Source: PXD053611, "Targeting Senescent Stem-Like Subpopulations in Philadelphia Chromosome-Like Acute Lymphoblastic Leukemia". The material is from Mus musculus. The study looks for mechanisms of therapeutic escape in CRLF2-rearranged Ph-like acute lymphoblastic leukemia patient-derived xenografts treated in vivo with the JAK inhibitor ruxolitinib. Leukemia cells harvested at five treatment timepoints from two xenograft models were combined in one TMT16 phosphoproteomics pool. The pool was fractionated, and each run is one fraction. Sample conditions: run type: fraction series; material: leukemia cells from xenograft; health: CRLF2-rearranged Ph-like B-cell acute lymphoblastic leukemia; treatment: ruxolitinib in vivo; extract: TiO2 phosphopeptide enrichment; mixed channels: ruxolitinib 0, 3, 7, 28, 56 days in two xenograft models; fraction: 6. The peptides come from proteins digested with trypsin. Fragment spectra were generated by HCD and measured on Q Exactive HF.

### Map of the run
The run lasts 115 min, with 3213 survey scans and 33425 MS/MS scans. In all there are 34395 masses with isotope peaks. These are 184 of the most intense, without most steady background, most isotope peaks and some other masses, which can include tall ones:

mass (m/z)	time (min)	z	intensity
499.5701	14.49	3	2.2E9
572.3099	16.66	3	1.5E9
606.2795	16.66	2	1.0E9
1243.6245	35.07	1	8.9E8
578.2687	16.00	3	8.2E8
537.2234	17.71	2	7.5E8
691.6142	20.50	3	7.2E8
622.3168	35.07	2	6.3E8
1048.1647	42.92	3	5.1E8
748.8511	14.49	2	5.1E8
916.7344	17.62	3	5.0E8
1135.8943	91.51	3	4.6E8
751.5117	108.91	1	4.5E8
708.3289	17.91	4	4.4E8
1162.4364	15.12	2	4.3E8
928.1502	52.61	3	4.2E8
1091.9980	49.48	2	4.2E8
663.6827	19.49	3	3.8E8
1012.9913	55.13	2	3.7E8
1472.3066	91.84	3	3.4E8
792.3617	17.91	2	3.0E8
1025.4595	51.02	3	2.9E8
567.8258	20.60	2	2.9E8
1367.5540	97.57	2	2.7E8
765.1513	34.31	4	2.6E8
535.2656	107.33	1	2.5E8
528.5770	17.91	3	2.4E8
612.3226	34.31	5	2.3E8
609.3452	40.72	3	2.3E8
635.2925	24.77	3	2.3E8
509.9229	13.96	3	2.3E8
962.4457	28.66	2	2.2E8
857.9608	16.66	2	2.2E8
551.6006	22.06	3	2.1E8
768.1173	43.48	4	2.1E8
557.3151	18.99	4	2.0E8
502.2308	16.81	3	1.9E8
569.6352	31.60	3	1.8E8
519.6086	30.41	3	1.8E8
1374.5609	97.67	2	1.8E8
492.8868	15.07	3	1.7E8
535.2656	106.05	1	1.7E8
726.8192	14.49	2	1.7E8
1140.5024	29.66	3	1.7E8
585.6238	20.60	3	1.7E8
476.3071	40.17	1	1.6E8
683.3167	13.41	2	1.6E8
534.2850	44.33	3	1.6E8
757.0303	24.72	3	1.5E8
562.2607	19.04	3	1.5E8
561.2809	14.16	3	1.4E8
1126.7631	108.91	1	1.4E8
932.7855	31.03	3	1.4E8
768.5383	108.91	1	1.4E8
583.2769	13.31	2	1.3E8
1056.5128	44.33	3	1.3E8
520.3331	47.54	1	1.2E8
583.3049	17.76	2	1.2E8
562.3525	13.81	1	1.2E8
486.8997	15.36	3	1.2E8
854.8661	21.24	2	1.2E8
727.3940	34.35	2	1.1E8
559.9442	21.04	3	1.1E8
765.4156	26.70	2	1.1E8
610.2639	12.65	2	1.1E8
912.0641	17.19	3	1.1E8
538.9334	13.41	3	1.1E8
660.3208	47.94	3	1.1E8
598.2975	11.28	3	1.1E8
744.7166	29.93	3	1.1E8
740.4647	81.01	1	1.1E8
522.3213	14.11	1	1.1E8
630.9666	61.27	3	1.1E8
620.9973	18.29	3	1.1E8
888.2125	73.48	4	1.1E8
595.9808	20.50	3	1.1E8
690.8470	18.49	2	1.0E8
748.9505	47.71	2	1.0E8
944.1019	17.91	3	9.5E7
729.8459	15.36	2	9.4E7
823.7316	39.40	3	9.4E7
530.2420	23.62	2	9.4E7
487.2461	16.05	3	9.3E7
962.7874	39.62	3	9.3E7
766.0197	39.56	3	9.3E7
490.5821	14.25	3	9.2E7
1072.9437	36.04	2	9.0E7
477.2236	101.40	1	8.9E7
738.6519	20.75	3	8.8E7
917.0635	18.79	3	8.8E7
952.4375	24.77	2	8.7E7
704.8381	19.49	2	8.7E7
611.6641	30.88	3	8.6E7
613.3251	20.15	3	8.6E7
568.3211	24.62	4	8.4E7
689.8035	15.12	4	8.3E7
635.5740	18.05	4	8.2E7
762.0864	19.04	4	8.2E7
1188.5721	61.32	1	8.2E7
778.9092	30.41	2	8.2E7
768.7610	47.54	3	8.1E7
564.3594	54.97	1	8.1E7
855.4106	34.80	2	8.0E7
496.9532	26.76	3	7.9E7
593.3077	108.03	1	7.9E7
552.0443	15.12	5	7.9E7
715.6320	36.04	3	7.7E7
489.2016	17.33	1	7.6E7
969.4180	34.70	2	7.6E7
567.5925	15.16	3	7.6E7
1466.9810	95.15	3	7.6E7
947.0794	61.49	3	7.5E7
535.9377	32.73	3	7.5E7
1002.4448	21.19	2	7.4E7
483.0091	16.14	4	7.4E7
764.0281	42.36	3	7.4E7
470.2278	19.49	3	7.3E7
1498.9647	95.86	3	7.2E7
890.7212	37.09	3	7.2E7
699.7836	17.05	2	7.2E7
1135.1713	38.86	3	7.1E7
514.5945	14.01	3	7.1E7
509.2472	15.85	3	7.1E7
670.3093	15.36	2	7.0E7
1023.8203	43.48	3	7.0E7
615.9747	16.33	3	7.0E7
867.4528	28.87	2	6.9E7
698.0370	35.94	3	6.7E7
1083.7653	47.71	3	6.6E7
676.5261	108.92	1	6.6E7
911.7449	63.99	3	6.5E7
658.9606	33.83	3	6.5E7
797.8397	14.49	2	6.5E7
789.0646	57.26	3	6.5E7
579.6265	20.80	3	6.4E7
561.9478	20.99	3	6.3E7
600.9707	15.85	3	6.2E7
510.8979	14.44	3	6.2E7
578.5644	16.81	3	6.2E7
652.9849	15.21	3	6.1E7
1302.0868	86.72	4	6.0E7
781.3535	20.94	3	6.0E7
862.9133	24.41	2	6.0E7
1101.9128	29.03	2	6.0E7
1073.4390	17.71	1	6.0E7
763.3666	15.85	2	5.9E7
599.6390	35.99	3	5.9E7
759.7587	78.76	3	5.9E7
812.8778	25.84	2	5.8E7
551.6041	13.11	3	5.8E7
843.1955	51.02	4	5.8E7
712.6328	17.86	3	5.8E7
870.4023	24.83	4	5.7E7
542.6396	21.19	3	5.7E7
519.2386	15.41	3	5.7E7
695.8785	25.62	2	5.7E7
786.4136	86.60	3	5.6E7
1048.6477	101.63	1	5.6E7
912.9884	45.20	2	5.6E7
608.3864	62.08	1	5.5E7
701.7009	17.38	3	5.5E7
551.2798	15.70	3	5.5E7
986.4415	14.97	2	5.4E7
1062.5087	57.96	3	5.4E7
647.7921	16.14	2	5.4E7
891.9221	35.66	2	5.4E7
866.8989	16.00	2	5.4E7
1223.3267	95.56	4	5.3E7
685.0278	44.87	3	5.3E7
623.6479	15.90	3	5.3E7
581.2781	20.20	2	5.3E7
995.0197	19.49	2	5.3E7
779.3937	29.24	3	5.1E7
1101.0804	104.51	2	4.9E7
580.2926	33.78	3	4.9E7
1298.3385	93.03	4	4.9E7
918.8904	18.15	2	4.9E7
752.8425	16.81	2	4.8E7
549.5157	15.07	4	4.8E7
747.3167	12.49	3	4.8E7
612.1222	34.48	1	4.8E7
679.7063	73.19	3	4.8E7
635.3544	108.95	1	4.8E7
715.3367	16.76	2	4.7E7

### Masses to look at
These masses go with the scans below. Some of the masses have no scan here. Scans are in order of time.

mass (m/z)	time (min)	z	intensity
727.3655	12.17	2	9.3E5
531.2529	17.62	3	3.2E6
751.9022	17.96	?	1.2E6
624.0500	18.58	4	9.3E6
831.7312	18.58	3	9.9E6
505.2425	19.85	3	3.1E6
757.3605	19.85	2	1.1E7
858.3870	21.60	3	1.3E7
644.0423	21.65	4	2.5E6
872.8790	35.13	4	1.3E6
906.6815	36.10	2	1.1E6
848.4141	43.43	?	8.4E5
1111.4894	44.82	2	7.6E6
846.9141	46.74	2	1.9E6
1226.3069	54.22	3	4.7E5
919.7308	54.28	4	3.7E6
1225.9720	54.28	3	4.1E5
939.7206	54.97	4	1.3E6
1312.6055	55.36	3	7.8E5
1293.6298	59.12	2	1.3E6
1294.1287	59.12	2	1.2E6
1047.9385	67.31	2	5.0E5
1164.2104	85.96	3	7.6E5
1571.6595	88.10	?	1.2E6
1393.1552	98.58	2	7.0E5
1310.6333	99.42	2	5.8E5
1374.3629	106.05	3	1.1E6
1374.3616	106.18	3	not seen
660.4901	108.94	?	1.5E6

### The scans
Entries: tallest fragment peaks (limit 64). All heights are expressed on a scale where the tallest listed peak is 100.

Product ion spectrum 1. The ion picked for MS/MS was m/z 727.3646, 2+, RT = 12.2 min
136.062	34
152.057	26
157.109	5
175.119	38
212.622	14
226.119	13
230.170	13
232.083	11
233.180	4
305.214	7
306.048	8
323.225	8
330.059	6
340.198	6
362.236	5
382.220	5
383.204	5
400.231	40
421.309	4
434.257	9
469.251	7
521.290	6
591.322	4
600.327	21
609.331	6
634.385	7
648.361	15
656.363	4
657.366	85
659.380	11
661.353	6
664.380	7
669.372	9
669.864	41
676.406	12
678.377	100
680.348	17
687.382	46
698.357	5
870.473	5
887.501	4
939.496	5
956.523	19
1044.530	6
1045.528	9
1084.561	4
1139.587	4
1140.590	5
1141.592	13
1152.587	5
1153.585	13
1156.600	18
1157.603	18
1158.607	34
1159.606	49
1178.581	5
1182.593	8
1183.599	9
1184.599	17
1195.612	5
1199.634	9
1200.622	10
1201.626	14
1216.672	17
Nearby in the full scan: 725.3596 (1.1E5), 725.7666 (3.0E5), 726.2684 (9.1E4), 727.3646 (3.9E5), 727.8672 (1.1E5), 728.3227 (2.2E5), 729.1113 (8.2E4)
Peptide: (+304.21)-GTGRPNS(+79.97)PQR, high
Assignments: 175.119: y1 +R, 400.231: y3 +PQ, 362.236: b1 +(+304.21)-G, 676.406: b4 +TGR, 887.501: b6 +PN, 157.109: y1-18, 382.220: y3-18, 383.204: y3-17, 469.251: y4-98, 680.348: y6-98, 659.380: b4-17, 870.473: b6-17, 956.523: b7-98, 591.322: b9-98^2, 678.377: parent-98^2, 305.214: tag ion

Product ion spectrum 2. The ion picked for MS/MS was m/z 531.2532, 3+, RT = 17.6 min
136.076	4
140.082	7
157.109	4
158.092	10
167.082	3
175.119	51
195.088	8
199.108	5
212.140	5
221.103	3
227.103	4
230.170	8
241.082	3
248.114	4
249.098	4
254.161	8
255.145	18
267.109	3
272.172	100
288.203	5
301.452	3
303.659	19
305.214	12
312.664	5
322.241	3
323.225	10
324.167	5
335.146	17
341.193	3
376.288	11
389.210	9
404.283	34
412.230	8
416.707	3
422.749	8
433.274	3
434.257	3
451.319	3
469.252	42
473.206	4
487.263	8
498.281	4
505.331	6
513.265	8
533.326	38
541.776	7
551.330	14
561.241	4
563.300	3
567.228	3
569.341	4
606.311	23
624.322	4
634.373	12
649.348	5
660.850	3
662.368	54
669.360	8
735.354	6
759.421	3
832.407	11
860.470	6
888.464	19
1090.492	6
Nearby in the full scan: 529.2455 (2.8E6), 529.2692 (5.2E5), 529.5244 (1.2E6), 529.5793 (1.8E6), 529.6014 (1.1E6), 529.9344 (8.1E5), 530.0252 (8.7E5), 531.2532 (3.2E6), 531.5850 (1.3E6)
Peptide: (+304.21)-VEEPEHGAS(+79.97)PR, high
Assignments: 175.119: y1 +R, 272.172: y2 +P, 567.228: y5 +GAS(+79.97), 404.283: b1 +(+304.21)-V, 533.326: b2 +E, 662.368: b3 +E, 759.421: b4 +P, 888.464: b5 +E, 513.265: b6^2 +H, 541.776: b7^2 +G, 157.109: y1-18, 158.092: y1-17, 254.161: y2-18, 255.145: y2-17, 341.193: y3-98, 412.230: y4-98, 469.252: y5-98, 606.311: y6-98, 303.659: y6-98^2, 735.354: y7-98, 832.407: y8-98, 416.707: y8-98^2, 1090.492: y10-98, 376.288: a1, 505.331: a2, 634.373: a3, 860.470: a5, 195.088: int(HG), 199.108: int(EP-28), 227.103: int(EP), 249.098: int(EH-18), 267.109: int(EH), 305.214: tag ion

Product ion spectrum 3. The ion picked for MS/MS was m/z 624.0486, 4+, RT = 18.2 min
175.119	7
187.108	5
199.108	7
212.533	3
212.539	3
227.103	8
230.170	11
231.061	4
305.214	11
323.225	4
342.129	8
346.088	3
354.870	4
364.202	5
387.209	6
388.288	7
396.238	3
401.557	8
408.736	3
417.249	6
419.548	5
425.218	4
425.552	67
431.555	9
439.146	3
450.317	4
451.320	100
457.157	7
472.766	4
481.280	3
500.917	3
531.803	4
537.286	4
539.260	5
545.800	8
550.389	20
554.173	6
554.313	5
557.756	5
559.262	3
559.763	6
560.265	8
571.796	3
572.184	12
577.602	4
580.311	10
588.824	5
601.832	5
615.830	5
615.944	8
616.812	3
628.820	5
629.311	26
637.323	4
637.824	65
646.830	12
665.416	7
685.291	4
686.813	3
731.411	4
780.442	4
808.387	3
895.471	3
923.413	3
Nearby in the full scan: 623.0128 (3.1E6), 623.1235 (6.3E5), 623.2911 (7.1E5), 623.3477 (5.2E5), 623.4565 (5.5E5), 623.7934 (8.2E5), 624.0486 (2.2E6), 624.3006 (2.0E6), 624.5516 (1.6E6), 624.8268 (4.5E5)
Peptide: (+304.21)-RESRQES(+79.97)DPEDDDVK(+304.21), high
Assignments: 451.320: y1 +K(+304.21), 550.389: y2 +V, 665.416: y3 +D, 780.442: y4 +D, 895.471: y5 +D, 417.249: b4^2, 481.280: b5^2 +Q, 545.800: b6^2 +E, 364.202: b6^3, 686.813: b8^2 +S(+79.97)D, 408.736: b4-17^2, 472.766: b5-17^2, 537.286: b6-17^2, 580.311: b7-98^2, 637.824: b8-98^2, 808.387: b11-98^2, 923.413: b13-98^2, 199.108: int(PE-28), 227.103: int(PE), 231.061: int(DD), 342.129: int(DPE), 346.088: int(DDD), 457.157: int(DPED), 572.184: int(PEDDD), 305.214: tag ion

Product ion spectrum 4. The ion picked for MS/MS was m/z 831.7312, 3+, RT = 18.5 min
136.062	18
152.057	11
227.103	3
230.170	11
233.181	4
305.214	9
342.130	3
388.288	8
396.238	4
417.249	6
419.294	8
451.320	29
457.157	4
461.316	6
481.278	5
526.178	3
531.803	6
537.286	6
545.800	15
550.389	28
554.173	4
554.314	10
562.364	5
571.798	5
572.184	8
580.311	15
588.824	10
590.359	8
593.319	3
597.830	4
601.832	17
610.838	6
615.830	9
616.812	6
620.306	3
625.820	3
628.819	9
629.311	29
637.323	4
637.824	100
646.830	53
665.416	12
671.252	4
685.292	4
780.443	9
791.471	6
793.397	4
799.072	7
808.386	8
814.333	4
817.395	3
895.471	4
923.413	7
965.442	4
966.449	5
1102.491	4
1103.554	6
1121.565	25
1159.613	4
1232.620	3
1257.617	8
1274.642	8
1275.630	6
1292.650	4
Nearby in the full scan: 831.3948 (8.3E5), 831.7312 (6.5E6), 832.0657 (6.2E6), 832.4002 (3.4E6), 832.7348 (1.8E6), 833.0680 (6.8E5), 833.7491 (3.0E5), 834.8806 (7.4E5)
Same neutral mass as scan 3, in a different charge state and at about the same time. Shared peaks include scan 3's b4^2, b5^2, b6^2, y1, y2, y3, y4 and y5.
Peptide: (+304.21)-RESRQES(+79.97)DPEDDDVK(+304.21), high
Assignments: 451.320: y1 +K(+304.21), 550.389: y2 +V, 665.416: y3 +D, 780.443: y4 +D, 895.471: y5 +D, 1121.565: y7 +PE, 461.316: b1 +(+304.21)-R, 590.359: b2 +E, 417.249: b4^2 +SR, 481.278: b5^2 +Q, 545.800: b6^2 +E, 1103.554: y7-18, 537.286: b6-17^2, 1159.613: b7-98, 580.311: b7-98^2, 1274.642: b8-98, 637.824: b8-98^2, 808.386: b11-98^2, 923.413: b13-98^2, 562.364: a2, 799.072: parent-98^3, 227.103: int(PE), 342.130: int(DPE), 457.157: int(DPED), 572.184: int(PEDDD), 671.252: int(PEDDDV), 305.214: tag ion

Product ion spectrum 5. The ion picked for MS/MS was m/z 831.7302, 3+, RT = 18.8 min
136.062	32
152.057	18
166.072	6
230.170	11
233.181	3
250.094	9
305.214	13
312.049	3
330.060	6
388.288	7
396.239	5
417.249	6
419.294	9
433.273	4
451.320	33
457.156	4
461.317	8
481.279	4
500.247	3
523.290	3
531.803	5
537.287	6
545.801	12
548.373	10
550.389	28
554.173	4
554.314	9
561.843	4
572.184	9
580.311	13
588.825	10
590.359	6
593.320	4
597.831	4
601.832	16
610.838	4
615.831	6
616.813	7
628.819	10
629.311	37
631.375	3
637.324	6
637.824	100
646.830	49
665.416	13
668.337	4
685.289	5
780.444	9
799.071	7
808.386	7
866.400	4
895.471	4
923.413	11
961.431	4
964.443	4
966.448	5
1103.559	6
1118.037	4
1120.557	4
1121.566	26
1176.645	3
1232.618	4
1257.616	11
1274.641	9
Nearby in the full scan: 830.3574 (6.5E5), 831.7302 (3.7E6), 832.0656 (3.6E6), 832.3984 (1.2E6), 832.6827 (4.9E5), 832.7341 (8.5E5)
Same precursor as scan 4 and at about the same time. Recurring here: scan 4's b5^2, b6^2, y1, y2, y3, y4, y5 and y7.
Peptide: (+304.21)-RESRQES(+79.97)DPEDDDVK(+304.21), high
Assignments: 451.320: y1 +K(+304.21), 550.389: y2 +V, 665.416: y3 +D, 780.444: y4 +D, 895.471: y5 +D, 1121.566: y7 +PE, 461.317: b1 +(+304.21)-R, 590.359: b2 +E, 417.249: b4^2 +SR, 481.279: b5^2 +Q, 545.801: b6^2 +E, 1103.559: y7-18, 537.287: b6-17^2, 580.311: b7-98^2, 1274.641: b8-98, 637.824: b8-98^2, 808.386: b11-98^2, 923.413: b13-98^2, 799.071: parent-98^3, 457.156: int(DPED), 572.184: int(PEDDD), 305.214: tag ion

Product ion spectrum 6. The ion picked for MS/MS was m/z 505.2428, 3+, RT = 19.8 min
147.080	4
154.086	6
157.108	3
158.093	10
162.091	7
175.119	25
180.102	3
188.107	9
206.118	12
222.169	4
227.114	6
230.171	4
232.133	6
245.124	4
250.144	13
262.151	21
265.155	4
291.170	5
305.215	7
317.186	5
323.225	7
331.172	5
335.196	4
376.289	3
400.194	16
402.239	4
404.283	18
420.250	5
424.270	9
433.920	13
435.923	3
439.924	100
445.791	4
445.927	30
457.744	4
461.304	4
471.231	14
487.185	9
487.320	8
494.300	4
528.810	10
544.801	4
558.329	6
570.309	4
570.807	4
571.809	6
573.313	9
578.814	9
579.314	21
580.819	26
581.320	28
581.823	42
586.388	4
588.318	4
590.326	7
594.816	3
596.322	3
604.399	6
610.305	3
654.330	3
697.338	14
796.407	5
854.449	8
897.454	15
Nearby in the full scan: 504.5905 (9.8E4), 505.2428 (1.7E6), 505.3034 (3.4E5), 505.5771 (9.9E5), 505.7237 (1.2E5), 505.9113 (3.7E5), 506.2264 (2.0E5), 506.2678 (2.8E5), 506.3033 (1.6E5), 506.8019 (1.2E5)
Peptide: (+304.21)-VTVSRAS(+79.97)S(+79.97)SR, fairly high
Assignments: 175.119: y1 +R, 262.151: y2 +S, 404.283: b1 +(+304.21)-V, 604.399: b3 +TV, 424.270: b5^2 +SR, 157.108: y1-18, 158.093: y1-17, 245.124: y2-17, 331.172: y3-98, 487.320: b2-18, 586.388: b3-18, 494.300: b7-98^2, 376.289: a1, 305.215: tag ion

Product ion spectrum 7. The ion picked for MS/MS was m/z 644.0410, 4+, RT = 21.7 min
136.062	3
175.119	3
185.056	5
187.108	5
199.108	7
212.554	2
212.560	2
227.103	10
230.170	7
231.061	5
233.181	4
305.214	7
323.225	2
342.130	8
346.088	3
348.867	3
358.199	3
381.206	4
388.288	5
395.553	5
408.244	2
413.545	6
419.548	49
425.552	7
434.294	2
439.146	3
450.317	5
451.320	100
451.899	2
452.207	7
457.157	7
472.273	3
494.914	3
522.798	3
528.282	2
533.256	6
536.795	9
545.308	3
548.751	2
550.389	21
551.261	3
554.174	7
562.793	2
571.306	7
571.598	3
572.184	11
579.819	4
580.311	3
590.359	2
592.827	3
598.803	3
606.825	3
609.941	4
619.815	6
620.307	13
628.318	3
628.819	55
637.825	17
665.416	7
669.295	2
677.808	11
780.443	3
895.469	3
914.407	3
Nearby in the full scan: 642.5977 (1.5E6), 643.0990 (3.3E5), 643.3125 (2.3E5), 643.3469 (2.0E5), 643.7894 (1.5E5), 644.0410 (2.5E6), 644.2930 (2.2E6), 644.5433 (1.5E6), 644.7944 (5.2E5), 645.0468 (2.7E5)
Against scan 4, the neutral mass is about 79.96 Da heavier. Recurring here: scan 4's b2, y1, y2, y3, y4 and y5.
Peptide: (+304.21)-RES(+79.97)RQES(+79.97)DPEDDDVK(+304.21), high
Assignments: 451.320: y1 +K(+304.21), 550.389: y2 +V, 665.416: y3 +D, 780.443: y4 +D, 895.469: y5 +D, 590.359: b2 +(+304.21)-RE, 434.294: y1-17, 408.244: b4-98^2, 472.273: b5-98^2, 536.795: b6-98^2, 677.808: b8-98^2, 342.130: int(DPE), 346.088: int(DDD), 457.157: int(DPED), 572.184: int(PEDDD), 305.214: tag ion

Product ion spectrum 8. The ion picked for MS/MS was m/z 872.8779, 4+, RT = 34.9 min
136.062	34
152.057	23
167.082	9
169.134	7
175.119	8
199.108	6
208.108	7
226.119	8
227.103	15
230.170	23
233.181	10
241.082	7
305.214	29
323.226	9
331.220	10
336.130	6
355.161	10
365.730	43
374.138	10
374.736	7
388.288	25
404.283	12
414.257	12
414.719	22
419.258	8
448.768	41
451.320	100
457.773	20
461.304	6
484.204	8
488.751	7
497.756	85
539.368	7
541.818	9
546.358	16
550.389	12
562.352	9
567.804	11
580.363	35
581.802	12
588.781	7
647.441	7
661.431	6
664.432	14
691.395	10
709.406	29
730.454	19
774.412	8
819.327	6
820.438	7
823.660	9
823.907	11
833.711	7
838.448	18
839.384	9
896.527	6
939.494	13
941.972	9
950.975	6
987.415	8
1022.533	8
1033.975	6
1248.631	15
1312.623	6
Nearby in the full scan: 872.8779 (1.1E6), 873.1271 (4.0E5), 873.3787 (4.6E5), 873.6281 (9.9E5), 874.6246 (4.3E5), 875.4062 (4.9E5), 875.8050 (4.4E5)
Peptide: (+304.21)-VTRS(+79.97)PS(+79.97)PAPQEEHS(+79.97)EPEM(+15.99)TEEEK(+304.21), fairly high
Assignments: 451.320: y1 +K(+304.21), 580.363: y2 +E, 709.406: y3 +E, 838.448: y4 +E, 939.494: y5 +T, 1312.623: y8 +PEM(+15.99), 404.283: b1 +(+304.21)-V, 661.431: b3 +TR, 331.220: b3^2, 414.719: b4^2 +S(+79.97), 562.352: y2-18, 691.395: y3-18, 820.438: y4-18, 1022.533: y6-64, 1248.631: y8-64, 730.454: b4-98, 365.730: b4-98^2, 414.257: b5-98^2, 497.756: b6-98^2, 581.802: b8-98^2, 199.108: int(EP-28), 226.119: int(PQ), 227.103: int(EP), 355.161: int(PQE), 374.138: int(PEM(+15.99)), 484.204: int(PQEE), 305.214: tag ion

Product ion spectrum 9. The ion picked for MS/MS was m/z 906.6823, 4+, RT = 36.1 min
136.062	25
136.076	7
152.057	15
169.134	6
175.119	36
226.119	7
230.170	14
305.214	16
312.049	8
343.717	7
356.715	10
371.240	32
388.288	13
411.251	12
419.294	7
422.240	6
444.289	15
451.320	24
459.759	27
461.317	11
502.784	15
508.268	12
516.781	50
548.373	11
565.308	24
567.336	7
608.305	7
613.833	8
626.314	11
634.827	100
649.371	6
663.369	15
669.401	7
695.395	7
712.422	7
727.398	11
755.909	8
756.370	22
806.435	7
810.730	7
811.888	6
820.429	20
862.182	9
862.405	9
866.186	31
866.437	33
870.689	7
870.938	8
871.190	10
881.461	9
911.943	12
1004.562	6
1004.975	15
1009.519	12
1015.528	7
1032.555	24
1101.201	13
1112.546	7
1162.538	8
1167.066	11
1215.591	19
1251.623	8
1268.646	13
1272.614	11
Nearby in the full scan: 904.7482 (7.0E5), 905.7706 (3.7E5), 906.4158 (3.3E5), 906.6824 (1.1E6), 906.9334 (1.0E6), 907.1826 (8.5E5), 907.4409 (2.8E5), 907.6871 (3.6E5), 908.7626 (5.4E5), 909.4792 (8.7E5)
Peptide: (+304.21)-RPQYS(+79.97)NPPVQGEVM(+15.99)EGADNQGAGEQGRPVR, high
Assignments: 175.119: y1 +R, 371.240: y3 +PV, 712.422: y6 +QGR, 356.715: y6^2, 1268.646: y12, 634.827: y12^2, 756.370: y15^2 +GAD, 461.317: b1 +(+304.21)-R, 343.717: b3^2 +PQ, 567.336: y5-17, 695.395: y6-17, 881.461: y8-17, 1009.519: y10-17, 1251.623: y12-17, 626.314: y12-17^2, 811.888: y16-18^2, 669.401: b3-17, 459.759: b5-98^2, 1032.555: b6-98, 516.781: b6-98^2, 565.308: b7-98^2, 613.833: b8-98^2, 663.369: b9-98^2, 727.398: b10-98^2, 755.909: b11-98^2, 820.429: b12-98^2, 226.119: int(PQ), 422.240: int(PPVQ), 608.305: int(PPVQGE), 136.076: Y immonium, 305.214: tag ion

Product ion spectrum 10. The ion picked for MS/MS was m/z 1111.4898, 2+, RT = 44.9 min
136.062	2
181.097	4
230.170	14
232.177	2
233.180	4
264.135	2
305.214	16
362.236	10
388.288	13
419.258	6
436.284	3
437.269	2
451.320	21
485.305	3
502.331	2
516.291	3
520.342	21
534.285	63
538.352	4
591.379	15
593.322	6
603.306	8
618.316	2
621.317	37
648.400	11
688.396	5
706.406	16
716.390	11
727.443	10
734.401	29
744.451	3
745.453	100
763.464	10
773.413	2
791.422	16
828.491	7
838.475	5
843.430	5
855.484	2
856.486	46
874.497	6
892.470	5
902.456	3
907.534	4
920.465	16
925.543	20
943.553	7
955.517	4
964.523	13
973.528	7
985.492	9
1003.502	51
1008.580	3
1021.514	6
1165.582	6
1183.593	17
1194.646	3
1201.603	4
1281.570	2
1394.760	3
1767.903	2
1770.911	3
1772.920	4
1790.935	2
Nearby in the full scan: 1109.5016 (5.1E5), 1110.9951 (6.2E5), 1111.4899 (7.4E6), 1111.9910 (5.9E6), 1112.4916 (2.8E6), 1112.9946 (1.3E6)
Peptide: (+304.21)-GGDSIGET(+79.97)PT(+79.97)PGAS(+79.97)K(+304.21), fairly high
Assignments: 451.320: y1 +K(+304.21), 618.316: y2 +S(+79.97), 843.430: y5 +PGA, 362.236: b1 +(+304.21)-G, 419.258: b2 +G, 534.285: b3 +D, 621.317: b4 +S, 734.401: b5 +I, 791.422: b6 +G, 920.465: b7 +E, 520.342: y2-98, 591.379: y3-98, 648.400: y4-98, 745.453: y5-98, 603.306: b4-18, 716.390: b5-18, 773.413: b6-18, 902.456: b7-18, 1003.502: b8-98, 1281.570: b10-98, 593.322: a4, 706.406: a5, 892.470: a7, 305.214: tag ion

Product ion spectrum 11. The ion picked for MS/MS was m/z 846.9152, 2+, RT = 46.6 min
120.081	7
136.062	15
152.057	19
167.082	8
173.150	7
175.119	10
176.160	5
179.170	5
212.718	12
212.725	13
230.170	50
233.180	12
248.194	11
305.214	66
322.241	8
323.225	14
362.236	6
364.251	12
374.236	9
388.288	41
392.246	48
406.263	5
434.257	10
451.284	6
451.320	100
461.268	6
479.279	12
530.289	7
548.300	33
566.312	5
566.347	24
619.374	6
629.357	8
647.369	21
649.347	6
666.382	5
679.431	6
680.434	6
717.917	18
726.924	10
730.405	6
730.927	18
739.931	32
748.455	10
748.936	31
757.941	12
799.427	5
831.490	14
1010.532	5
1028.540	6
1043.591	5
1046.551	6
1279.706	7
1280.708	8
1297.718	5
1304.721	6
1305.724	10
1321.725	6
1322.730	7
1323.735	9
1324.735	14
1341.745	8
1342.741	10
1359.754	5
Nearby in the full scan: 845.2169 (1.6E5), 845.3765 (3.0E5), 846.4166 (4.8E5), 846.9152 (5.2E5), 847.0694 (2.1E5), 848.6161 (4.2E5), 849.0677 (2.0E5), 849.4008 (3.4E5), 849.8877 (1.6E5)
Peptide: (+304.21)-SSSIS(+79.97)S(+79.97)IDK(+304.21) isolated at M+1, medium
Assignments: 451.320: y1 +K(+304.21), 566.347: y2 +D, 679.431: y3 +I, 392.246: b1 +(+304.21)-S, 479.279: b2 +S, 566.312: b3 +S, 748.455: y4-98, 1028.540: y6-98, 461.268: b2-18, 548.300: b3-18, 364.251: a1, 451.284: a2, 305.214: tag ion, 680.434: y3 isotope

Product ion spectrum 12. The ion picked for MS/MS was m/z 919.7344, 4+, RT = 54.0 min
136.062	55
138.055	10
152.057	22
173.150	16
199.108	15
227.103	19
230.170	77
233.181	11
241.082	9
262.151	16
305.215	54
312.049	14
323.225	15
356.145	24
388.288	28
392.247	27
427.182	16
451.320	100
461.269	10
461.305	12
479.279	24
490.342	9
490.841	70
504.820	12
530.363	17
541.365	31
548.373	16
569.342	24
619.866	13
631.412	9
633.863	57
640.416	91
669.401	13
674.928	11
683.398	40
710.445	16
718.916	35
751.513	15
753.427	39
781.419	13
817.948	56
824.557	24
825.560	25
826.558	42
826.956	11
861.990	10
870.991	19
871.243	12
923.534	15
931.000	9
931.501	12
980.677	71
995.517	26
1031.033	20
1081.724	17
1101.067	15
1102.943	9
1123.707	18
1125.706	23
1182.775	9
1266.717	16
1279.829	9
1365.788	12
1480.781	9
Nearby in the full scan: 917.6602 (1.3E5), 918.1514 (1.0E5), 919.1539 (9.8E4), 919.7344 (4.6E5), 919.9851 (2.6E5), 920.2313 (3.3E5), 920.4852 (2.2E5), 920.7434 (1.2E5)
Peptide: (+304.21)-SSPK(+304.21)EEVAS(+79.97)EPEEAAS(+79.97)PTTPK(+304.21)K(+304.21), fairly high
Assignments: 451.320: y1 +K(+304.21), 980.677: y3 +PK(+304.21), 490.841: y3^2, 1081.724: y4 +T, 541.365: y4^2, 1182.775: y5 +T, 1279.829: y6 +P, 640.416: y6^2, 392.247: b1 +(+304.21)-S, 479.279: b2 +S, 504.820: b4^2 +PK(+304.21), 569.342: b5^2 +E, 1266.717: b6 +E, 633.863: b6^2, 1365.788: b7 +V, 683.398: b7^2, 718.916: b8^2 +A, 631.412: y6-18^2, 674.928: y7-98^2, 710.445: y8-98^2, 923.534: y12-98^2, 461.269: b2-18, 753.427: b9-98^2, 817.948: b10-98^2, 931.000: b12-98^2, 995.517: b13-98^2, 1031.033: b14-98^2, 199.108: int(PT), 227.103: int(EP), 356.145: int(EPE), 427.182: int(PEEA), 530.363: int(PK(+304.21)), 305.215: tag ion, 931.501: b12-98^2 isotope

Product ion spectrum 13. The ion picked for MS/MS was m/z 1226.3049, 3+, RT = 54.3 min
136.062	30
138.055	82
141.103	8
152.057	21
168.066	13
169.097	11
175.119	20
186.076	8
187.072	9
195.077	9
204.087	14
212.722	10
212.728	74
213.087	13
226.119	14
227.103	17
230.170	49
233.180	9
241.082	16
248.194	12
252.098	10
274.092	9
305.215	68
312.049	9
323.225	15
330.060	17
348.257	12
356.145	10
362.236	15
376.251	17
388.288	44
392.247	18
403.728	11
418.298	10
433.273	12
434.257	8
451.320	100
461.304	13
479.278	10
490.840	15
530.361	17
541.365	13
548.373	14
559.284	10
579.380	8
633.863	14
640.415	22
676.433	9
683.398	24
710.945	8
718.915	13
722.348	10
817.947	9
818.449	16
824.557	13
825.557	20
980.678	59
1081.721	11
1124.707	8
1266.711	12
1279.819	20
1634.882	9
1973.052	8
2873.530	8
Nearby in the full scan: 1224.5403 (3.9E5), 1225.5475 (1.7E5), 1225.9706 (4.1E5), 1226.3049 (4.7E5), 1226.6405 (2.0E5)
Peptide: (+304.21)-SSPK(+304.21)EEVAS(+79.97)EPEEAAS(+79.97)PTTPK(+304.21)K(+304.21) isolated at M+1, fairly high
Assignments: 451.320: y1 +K(+304.21), 980.678: y3 +PK(+304.21), 490.840: y3^2, 1081.721: y4 +T, 541.365: y4^2, 1279.819: y6 +PT, 640.415: y6^2, 392.247: b1 +(+304.21)-S, 479.278: b2 +S, 1266.711: b6, 633.863: b6^2, 683.398: b7^2 +V, 718.915: b8^2 +A, 1634.882: b10-98, 817.947: b10-98^2, 356.145: int(EPE), 305.215: tag ion, 818.449: b10-98^2 isotope

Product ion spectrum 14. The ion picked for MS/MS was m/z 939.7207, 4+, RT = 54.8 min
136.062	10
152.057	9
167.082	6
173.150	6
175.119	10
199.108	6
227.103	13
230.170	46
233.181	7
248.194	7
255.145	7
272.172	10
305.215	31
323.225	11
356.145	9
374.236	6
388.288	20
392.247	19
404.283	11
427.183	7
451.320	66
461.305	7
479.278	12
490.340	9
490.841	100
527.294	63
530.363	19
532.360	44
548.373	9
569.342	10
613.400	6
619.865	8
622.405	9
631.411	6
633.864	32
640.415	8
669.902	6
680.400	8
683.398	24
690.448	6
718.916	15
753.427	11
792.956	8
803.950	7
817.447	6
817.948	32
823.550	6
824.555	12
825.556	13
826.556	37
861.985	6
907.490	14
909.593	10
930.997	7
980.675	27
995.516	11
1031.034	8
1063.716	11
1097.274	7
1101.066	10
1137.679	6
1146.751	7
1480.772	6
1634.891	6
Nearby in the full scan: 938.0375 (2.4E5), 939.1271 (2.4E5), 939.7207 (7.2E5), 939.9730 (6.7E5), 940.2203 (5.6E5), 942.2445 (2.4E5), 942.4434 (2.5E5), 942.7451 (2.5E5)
Relative to scan 12, this peptide measures about 79.95 Da heavier. Shared peaks include scan 12's b2, b5^2, b6^2, b7^2, b8^2, y1, y3 and y3^2. Shifted by that mass, divided by the ion's charge: that scan's y6^2 to 680.400.
Peptide: (+304.21)-SSPK(+304.21)EEVAS(+79.97)EPEEAAS(+79.97)PTT(+79.97)PK(+304.21)K(+304.21), fairly high
Assignments: 451.320: y1 +K(+304.21), 980.675: y3 +PK(+304.21), 490.841: y3^2, 680.400: y6^2 +PTT(+79.97), 392.247: b1 +(+304.21)-S, 479.278: b2 +S, 1137.679: b5 +PK(+304.21)E, 569.342: b5^2, 633.864: b6^2 +E, 683.398: b7^2 +V, 718.916: b8^2 +A, 1063.716: y4-98, 532.360: y4-98^2, 631.411: y6-98^2, 753.427: b9-98^2, 1634.891: b10-98, 817.948: b10-98^2, 930.997: b12-98^2, 995.516: b13-98^2, 1031.034: b14-98^2, 199.108: int(PT), 227.103: int(EP), 356.145: int(EPE), 427.183: int(PEEA), 530.363: int(PK(+304.21)), 305.215: tag ion

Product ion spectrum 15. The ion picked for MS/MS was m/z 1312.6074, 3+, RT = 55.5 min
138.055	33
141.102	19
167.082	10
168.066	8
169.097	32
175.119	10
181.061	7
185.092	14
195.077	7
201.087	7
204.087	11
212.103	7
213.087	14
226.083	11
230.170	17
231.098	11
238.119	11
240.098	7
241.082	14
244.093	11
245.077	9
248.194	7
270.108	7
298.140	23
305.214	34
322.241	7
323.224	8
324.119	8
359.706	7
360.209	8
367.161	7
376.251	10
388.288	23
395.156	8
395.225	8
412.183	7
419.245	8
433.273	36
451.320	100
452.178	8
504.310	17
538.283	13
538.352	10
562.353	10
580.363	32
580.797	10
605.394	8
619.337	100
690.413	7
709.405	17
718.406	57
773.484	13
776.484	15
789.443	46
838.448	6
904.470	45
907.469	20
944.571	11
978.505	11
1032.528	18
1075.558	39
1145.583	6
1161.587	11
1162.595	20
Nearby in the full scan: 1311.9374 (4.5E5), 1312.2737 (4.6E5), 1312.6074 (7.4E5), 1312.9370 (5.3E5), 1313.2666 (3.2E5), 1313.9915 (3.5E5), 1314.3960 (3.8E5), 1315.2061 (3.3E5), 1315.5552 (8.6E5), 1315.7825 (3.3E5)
Peptide: (+304.21)-QADVADQQTTELPAENGETENQSPAS(+79.97)EEEK(+304.21) isolated at M+2, high
Assignments: 451.320: y1 +K(+304.21), 580.363: y2 +E, 709.405: y3 +E, 838.448: y4 +E, 433.273: b1 +(+304.21)-Q, 504.310: b2 +A, 619.337: b3 +D, 718.406: b4 +V, 789.443: b5 +A, 904.470: b6 +D, 1032.528: b7 +Q, 562.353: y2-18, 907.469: y5-98, 978.505: y6-98, 1075.558: y7-98, 538.283: y7-98^2, 1162.595: y8-98, 690.413: a4, 141.102: int(PA-28), 167.082: int(SP-18), 169.097: int(PA), 185.092: int(SP), 201.087: int(AE), 213.087: int(TE-18), 231.098: int(TE), 244.093: int(DQ), 298.140: int(PAE), 412.183: int(PAEN), 305.214: tag ion

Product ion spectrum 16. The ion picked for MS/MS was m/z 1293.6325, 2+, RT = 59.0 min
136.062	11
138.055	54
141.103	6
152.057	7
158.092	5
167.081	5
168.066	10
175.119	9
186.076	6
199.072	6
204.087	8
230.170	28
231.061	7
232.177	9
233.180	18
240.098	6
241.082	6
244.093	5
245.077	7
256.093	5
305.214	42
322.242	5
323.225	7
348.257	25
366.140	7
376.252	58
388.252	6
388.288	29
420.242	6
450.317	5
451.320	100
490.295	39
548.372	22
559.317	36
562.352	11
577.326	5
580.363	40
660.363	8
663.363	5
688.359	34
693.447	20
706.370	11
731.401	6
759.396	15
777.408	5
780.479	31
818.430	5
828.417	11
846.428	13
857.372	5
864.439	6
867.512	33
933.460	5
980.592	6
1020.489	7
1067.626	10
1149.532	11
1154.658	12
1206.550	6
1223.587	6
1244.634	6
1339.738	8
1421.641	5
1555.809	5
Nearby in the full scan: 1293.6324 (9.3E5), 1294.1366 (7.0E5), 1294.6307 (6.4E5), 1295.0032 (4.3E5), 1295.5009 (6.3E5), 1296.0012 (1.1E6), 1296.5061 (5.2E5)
Peptide: (+304.21)-ANSEASS(+79.97)SEGQSSLSSLEK(+304.21), medium; or (+304.21)-ANSEAS(+79.97)SSEGQSSLSSLEK(+304.21), very low; or (+304.21)-ANSEASSS(+79.97)EGQSSLSSLEK(+304.21), very low; or (+304.21)-ANS(+79.97)EASSSEGQSSLSSLEK(+304.21), very low
The site of the modification is ambiguous.
Assignments for the first candidate: 451.320: y1 +K(+304.21), 580.363: y2 +E, 693.447: y3 +L, 780.479: y4 +S, 867.512: y5 +S, 980.592: y6 +L, 1067.626: y7 +S, 1154.658: y8 +S, 1339.738: y10 +GQ, 1555.809: y12 +SE, 376.252: b1 +(+304.21)-A, 490.295: b2 +N, 577.326: b3 +S, 706.370: b4 +E, 777.408: b5 +A, 864.439: b6 +S, 562.352: y2-18, 559.317: b3-18, 688.359: b4-18, 759.396: b5-18, 846.428: b6-18, 933.460: b7-98, 1020.489: b8-98, 1149.532: b9-98, 1206.550: b10-98, 1421.641: b12-98, 348.257: a1, 1244.634: parent-98^2, 305.214: tag ion

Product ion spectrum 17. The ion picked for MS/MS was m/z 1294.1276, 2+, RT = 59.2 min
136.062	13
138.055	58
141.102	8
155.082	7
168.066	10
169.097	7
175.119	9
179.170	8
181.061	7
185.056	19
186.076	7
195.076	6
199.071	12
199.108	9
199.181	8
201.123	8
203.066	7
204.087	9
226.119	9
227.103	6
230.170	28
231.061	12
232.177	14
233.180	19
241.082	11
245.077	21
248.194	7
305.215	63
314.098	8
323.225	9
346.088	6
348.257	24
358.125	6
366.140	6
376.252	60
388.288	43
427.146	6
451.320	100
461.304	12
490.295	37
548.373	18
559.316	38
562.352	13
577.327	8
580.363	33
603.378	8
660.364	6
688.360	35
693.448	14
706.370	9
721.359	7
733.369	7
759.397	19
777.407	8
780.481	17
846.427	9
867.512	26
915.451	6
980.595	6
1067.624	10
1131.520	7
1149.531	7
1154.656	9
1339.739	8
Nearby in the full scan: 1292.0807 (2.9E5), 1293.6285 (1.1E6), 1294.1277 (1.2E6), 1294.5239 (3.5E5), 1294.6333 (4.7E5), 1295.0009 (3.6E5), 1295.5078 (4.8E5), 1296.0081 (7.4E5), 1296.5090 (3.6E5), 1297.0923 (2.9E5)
Peptide: (+304.21)-ANSEAS(+79.97)SSEGQSSLSSLEK(+304.21) isolated at M+1, medium; or (+304.21)-ANSEASS(+79.97)SEGQSSLSSLEK(+304.21) isolated at M+1, very low; or (+304.21)-ANSEASSS(+79.97)EGQSSLSSLEK(+304.21) isolated at M+1, very low
The site of the modification is ambiguous.
Assignments for the first candidate: 451.320: y1 +K(+304.21), 580.363: y2 +E, 693.448: y3 +L, 780.481: y4 +S, 867.512: y5 +S, 980.595: y6 +L, 1067.624: y7 +S, 1154.656: y8 +S, 1339.739: y10 +GQ, 376.252: b1 +(+304.21)-A, 490.295: b2 +N, 577.327: b3 +S, 706.370: b4 +E, 777.407: b5 +A, 562.352: y2-18, 559.316: b3-18, 688.360: b4-18, 759.397: b5-18, 846.427: b6-98, 1149.531: b9-98, 348.257: a1, 201.123: int(SL), 305.215: tag ion

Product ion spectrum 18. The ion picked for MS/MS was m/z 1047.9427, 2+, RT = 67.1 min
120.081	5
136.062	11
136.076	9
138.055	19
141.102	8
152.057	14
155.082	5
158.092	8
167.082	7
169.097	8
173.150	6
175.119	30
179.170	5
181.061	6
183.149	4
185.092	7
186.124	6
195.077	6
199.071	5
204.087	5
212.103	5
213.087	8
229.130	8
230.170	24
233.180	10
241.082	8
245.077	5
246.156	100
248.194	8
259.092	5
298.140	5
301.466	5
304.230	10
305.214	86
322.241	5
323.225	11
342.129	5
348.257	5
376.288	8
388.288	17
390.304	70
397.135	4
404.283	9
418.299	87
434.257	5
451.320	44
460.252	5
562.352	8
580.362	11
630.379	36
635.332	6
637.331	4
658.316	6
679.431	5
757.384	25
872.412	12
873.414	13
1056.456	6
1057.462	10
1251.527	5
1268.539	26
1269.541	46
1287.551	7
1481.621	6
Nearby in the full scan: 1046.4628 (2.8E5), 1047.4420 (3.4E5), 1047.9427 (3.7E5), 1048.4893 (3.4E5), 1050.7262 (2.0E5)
Peptide: (+304.21)-IPDPDS(+79.97)DDVS(+79.97)EVDAR isolated at M+1, high
Assignments: 175.119: y1 +R, 246.156: y2 +A, 460.252: y4 +VD, 418.299: b1 +(+304.21)-I, 630.379: b3 +PD, 158.092: y1-17, 229.130: y2-17, 658.316: y6-98, 757.384: y7-98, 872.412: y8-98, 390.304: a1, 185.092: int(PD-28), 213.087: int(PD), 305.214: tag ion, 873.414: y8-98 isotope

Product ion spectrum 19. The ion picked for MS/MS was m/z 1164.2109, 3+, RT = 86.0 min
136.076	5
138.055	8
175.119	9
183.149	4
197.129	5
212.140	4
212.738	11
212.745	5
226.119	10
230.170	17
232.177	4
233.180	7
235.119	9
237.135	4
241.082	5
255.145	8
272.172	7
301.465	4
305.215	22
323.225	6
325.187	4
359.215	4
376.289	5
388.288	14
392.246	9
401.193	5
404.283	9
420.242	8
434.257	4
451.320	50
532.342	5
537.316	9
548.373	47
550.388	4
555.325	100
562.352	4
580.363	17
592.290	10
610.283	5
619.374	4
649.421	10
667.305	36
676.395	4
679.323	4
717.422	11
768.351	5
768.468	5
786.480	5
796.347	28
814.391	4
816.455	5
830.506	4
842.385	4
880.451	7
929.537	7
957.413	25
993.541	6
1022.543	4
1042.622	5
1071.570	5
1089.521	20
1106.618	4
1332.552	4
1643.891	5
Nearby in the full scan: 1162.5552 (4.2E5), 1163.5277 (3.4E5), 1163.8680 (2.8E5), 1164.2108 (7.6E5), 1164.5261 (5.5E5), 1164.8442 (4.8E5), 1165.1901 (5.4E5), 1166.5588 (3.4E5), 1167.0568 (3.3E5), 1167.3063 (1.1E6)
Peptide: (+304.21)-VQSGM(+15.99)GLILQGYES(+79.97)GS(+79.97)EEEGEIHEK(+304.21), very low; or (+304.21)-VQSGM(+15.99)GLILQGY(+79.97)ES(+79.97)GSEEEGEIHEK(+304.21), very low; or (+304.21)-VQSGM(+15.99)GLILQGY(+79.97)ESGS(+79.97)EEEGEIHEK(+304.21), very low
The site of the modification is ambiguous.
Assignments for the first candidate: 451.320: y1 +K(+304.21), 580.363: y2 +E, 717.422: y3 +H, 359.215: y3^2, 830.506: y4 +I, 404.283: b1 +(+304.21)-V, 532.342: b2 +Q, 619.374: b3 +S, 676.395: b4 +G, 880.451: b6 +M(+15.99)G, 993.541: b7 +L, 1106.618: b8 +I, 562.352: y2-18, 816.455: b6-64, 929.537: b7-64, 1042.622: b8-64, 376.289: a1, 136.076: Y immonium, 305.215: tag ion

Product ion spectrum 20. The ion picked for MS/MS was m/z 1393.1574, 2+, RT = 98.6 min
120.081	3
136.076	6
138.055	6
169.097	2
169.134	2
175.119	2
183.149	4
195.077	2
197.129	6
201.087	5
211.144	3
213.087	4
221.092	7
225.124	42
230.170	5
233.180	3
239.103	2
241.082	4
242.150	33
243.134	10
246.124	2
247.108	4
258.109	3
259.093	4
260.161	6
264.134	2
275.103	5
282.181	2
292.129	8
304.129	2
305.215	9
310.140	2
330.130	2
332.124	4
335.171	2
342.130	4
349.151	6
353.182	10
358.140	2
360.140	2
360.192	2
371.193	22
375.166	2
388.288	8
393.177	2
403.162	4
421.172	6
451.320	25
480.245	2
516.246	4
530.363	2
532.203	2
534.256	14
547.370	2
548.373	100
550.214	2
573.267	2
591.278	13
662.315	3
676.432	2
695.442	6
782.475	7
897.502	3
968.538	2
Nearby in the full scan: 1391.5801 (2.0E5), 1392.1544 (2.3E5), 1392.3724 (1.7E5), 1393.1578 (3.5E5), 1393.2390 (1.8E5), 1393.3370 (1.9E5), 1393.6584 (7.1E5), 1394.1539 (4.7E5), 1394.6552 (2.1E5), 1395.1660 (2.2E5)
Peptide: (+42.01)-SLQYGAEETPLAGS(+79.97)YGAADSFPK(+304.21), low; or (+42.01)-SLQYGAEETPLAGSY(+79.97)GAADSFPK(+304.21), low; or (+42.01)-SLQYGAEET(+79.97)PLAGSYGAADSFPK(+304.21), very low
The site of the modification is ambiguous.
Assignments for the first candidate: 451.320: y1 +K(+304.21), 548.373: y2 +P, 695.442: y3 +F, 782.475: y4 +S, 897.502: y5 +D, 968.538: y6 +A, 243.134: b2 +(+42.01)-SL, 371.193: b3 +Q, 534.256: b4 +Y, 591.278: b5 +G, 662.315: b6 +A, 530.363: y2-18, 225.124: b2-18, 353.182: b3-18, 516.246: b4-18, 573.267: b5-18, 183.149: int(PL-28), 201.087: int(AE), 211.144: int(PL), 221.092: int(YG), 241.082: int(EE-18), 242.150: int(LQ), 258.109: int(GAE), 259.093: int(EE), 264.134: int(QY-28), 282.181: int(PLA), 292.129: int(QY), 330.130: int(AEE), 342.130: int(EET-18), 349.151: int(QYG), 360.140: int(EET), 421.172: int(YGAE), 120.081: F immonium, 136.076: Y immonium, 305.215: tag ion

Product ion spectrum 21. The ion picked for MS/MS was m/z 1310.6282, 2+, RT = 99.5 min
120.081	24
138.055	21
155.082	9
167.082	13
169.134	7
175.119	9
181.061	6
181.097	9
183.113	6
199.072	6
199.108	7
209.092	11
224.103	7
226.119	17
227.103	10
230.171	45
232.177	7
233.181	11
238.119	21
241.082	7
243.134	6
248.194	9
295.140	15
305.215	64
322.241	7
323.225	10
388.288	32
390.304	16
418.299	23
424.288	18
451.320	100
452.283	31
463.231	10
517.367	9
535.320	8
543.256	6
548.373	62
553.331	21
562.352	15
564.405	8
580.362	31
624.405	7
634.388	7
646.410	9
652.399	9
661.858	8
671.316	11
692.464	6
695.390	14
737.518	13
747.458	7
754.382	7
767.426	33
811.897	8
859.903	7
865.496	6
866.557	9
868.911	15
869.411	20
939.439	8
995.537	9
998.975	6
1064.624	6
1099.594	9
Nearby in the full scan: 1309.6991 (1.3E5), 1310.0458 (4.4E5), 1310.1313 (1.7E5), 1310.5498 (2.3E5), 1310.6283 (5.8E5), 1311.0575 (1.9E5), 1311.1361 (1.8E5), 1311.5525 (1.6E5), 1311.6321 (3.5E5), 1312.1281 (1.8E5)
Peptide: (+304.21)-FTVDLDS(+79.97)DEDFSGLDEK(+304.21), fairly high
Assignments: 451.320: y1 +K(+304.21), 580.362: y2 +E, 695.390: y3 +D, 865.496: y5 +GL, 1099.594: y7 +FS, 452.283: b1 +(+304.21)-F, 553.331: b2 +T, 652.399: b3 +V, 767.426: b4 +D, 995.537: b6 +LD, 562.352: y2-18, 535.320: b2-18, 634.388: b3-18, 424.288: a1, 624.405: a3, 120.081: F immonium, 305.215: tag ion

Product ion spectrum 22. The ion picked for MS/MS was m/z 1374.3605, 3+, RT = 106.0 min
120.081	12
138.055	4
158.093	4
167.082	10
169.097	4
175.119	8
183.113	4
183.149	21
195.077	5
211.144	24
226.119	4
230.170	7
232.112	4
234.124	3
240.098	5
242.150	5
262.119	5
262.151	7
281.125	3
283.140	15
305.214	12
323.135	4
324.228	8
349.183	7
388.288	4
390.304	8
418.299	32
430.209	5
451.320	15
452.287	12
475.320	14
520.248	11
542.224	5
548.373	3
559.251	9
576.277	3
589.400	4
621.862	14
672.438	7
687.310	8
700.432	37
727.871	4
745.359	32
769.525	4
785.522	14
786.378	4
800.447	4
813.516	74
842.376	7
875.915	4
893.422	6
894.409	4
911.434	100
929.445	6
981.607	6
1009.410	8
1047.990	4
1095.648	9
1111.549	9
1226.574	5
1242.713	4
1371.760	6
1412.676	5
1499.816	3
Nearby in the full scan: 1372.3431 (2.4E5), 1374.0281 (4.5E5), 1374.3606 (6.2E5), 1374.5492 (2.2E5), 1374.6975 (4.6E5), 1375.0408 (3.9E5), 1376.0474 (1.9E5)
Peptide: (+304.21)-LGPQLPANFEQVC(+57.02)VPLIQSTISVDSIPS(+79.97)PQGNSSR isolated at M+1, low; or (+304.21)-LGPQLPANFEQVC(+57.02)VPLIQ(+0.98)STISVDSIPS(+79.97)PQGNSSR, very low
A deamidated peptide is hard to tell from a heavier isotope of the unmodified one.
Assignments for the first candidate: 175.119: y1 +R, 262.151: y2 +S, 349.183: y3 +S, 520.248: y5 +GN, 745.359: y7 +PQ, 1009.410: y9 +PS(+79.97), 418.299: b1 +(+304.21)-L, 475.320: b2 +G, 700.432: b4 +PQ, 813.516: b5 +L, 981.607: b7 +PA, 1095.648: b8 +N, 1242.713: b9 +F, 1371.760: b10 +E, 1499.816: b11 +Q, 158.093: y1-17, 911.434: y9-98, 1111.549: y11-98, 1226.574: y12-98, 1412.676: y14-98, 390.304: a1, 672.438: a4, 785.522: a5, 169.097: int(PA), 183.149: int(LP-28), 211.144: int(LP), 226.119: int(PQ), 234.124: int(NF-28), 242.150: int(QL), 262.119: int(NF), 283.140: int(GPQ), 324.228: int(PLI), 430.209: int(PANF), 452.287: int(PLIQ), 559.251: int(PANFE), 687.310: int(PANFEQ), 120.081: F immonium, 305.214: tag ion

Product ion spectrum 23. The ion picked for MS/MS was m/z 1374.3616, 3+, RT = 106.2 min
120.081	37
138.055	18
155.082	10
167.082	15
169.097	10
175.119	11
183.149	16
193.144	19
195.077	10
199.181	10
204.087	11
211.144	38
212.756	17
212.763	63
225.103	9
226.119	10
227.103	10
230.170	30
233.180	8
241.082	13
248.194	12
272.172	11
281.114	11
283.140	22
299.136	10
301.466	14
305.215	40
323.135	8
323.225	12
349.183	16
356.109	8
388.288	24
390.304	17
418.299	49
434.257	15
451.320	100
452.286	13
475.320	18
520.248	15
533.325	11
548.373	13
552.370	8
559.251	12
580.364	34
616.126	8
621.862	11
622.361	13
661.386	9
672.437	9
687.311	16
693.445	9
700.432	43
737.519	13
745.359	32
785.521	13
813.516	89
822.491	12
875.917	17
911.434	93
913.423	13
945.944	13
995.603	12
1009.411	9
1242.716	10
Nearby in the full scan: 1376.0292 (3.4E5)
Peptide: (+304.21)-LGPQLPANFEQVC(+57.02)VPLIQSTISVDSIPS(+79.97)PQGNSSR isolated at M+1, medium; or (+304.21)-LGPQLPANFEQVC(+57.02)VPLIQ(+0.98)STISVDSIPS(+79.97)PQGNSSR, very low; or (+304.21)-LGPQLPANFEQ(+0.98)VC(+57.02)VPLIQSTISVDSIPS(+79.97)PQGNSSR, very low
A deamidated peptide is hard to tell from a heavier isotope of the unmodified one.
Assignments for the first candidate: 175.119: y1 +R, 349.183: y3 +SS, 520.248: y5 +GN, 745.359: y7 +PQ, 1009.411: y9 +PS(+79.97), 418.299: b1 +(+304.21)-L, 475.320: b2 +G, 700.432: b4 +PQ, 813.516: b5 +L, 1242.716: b9, 911.434: y9-98, 390.304: a1, 672.437: a4, 785.521: a5, 283.140: int(GPQ), 452.286: int(PLIQ), 559.251: int(PANFE), 687.311: int(PANFEQ), 120.081: F immonium, 305.215: tag ion

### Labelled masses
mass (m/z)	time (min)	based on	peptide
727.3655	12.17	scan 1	(+304.21)-GTGRPNS(+79.97)PQR
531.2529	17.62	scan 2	(+304.21)-VEEPEHGAS(+79.97)PR
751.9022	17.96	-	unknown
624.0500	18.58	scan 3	(+304.21)-RESRQES(+79.97)DPEDDDVK(+304.21)
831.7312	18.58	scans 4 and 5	(+304.21)-RESRQES(+79.97)DPEDDDVK(+304.21)
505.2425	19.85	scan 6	(+304.21)-VTVSRAS(+79.97)S(+79.97)SR
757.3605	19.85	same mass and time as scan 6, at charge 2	(+304.21)-VTVSRAS(+79.97)S(+79.97)SR
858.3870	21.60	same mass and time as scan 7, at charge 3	(+304.21)-RES(+79.97)RQES(+79.97)DPEDDDVK(+304.21)
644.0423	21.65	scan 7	(+304.21)-RES(+79.97)RQES(+79.97)DPEDDDVK(+304.21)
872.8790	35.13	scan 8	(+304.21)-VTRS(+79.97)PS(+79.97)PAPQEEHS(+79.97)EPEM(+15.99)TEEEK(+304.21)
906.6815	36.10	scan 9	(+304.21)-RPQYS(+79.97)NPPVQGEVM(+15.99)EGADNQGAGEQGRPVR
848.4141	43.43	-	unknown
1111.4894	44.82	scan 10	(+304.21)-GGDSIGET(+79.97)PT(+79.97)PGAS(+79.97)K(+304.21)
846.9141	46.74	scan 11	(+304.21)-SSSIS(+79.97)S(+79.97)IDK(+304.21) isolated at M+1 (uncertain)
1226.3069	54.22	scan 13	(+304.21)-SSPK(+304.21)EEVAS(+79.97)EPEEAAS(+79.97)PTTPK(+304.21)K(+304.21) isolated at M+1
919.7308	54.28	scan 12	(+304.21)-SSPK(+304.21)EEVAS(+79.97)EPEEAAS(+79.97)PTTPK(+304.21)K(+304.21)
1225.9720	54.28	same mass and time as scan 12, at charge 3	(+304.21)-SSPK(+304.21)EEVAS(+79.97)EPEEAAS(+79.97)PTTPK(+304.21)K(+304.21)
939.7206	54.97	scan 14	(+304.21)-SSPK(+304.21)EEVAS(+79.97)EPEEAAS(+79.97)PTT(+79.97)PK(+304.21)K(+304.21)
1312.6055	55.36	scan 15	(+304.21)-QADVADQQTTELPAENGETENQSPAS(+79.97)EEEK(+304.21) isolated at M+2
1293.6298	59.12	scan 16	(+304.21)-ANSEASS(+79.97)SEGQSSLSSLEK(+304.21) (site uncertain)
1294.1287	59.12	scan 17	(+304.21)-ANSEAS(+79.97)SSEGQSSLSSLEK(+304.21) isolated at M+1 (site uncertain)
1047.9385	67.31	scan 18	(+304.21)-IPDPDS(+79.97)DDVS(+79.97)EVDAR isolated at M+1
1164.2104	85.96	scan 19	(+304.21)-VQSGM(+15.99)GLILQGYES(+79.97)GS(+79.97)EEEGEIHEK(+304.21) (site uncertain)
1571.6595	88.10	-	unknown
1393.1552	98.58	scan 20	(+42.01)-SLQYGAEETPLAGS(+79.97)YGAADSFPK(+304.21) (site uncertain)
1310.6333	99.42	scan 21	(+304.21)-FTVDLDS(+79.97)DEDFSGLDEK(+304.21)
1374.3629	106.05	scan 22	(+304.21)-LGPQLPANFEQVC(+57.02)VPLIQSTISVDSIPS(+79.97)PQGNSSR isolated at M+1 (uncertain)
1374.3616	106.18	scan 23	(+304.21)-LGPQLPANFEQVC(+57.02)VPLIQSTISVDSIPS(+79.97)PQGNSSR isolated at M+1 (uncertain)
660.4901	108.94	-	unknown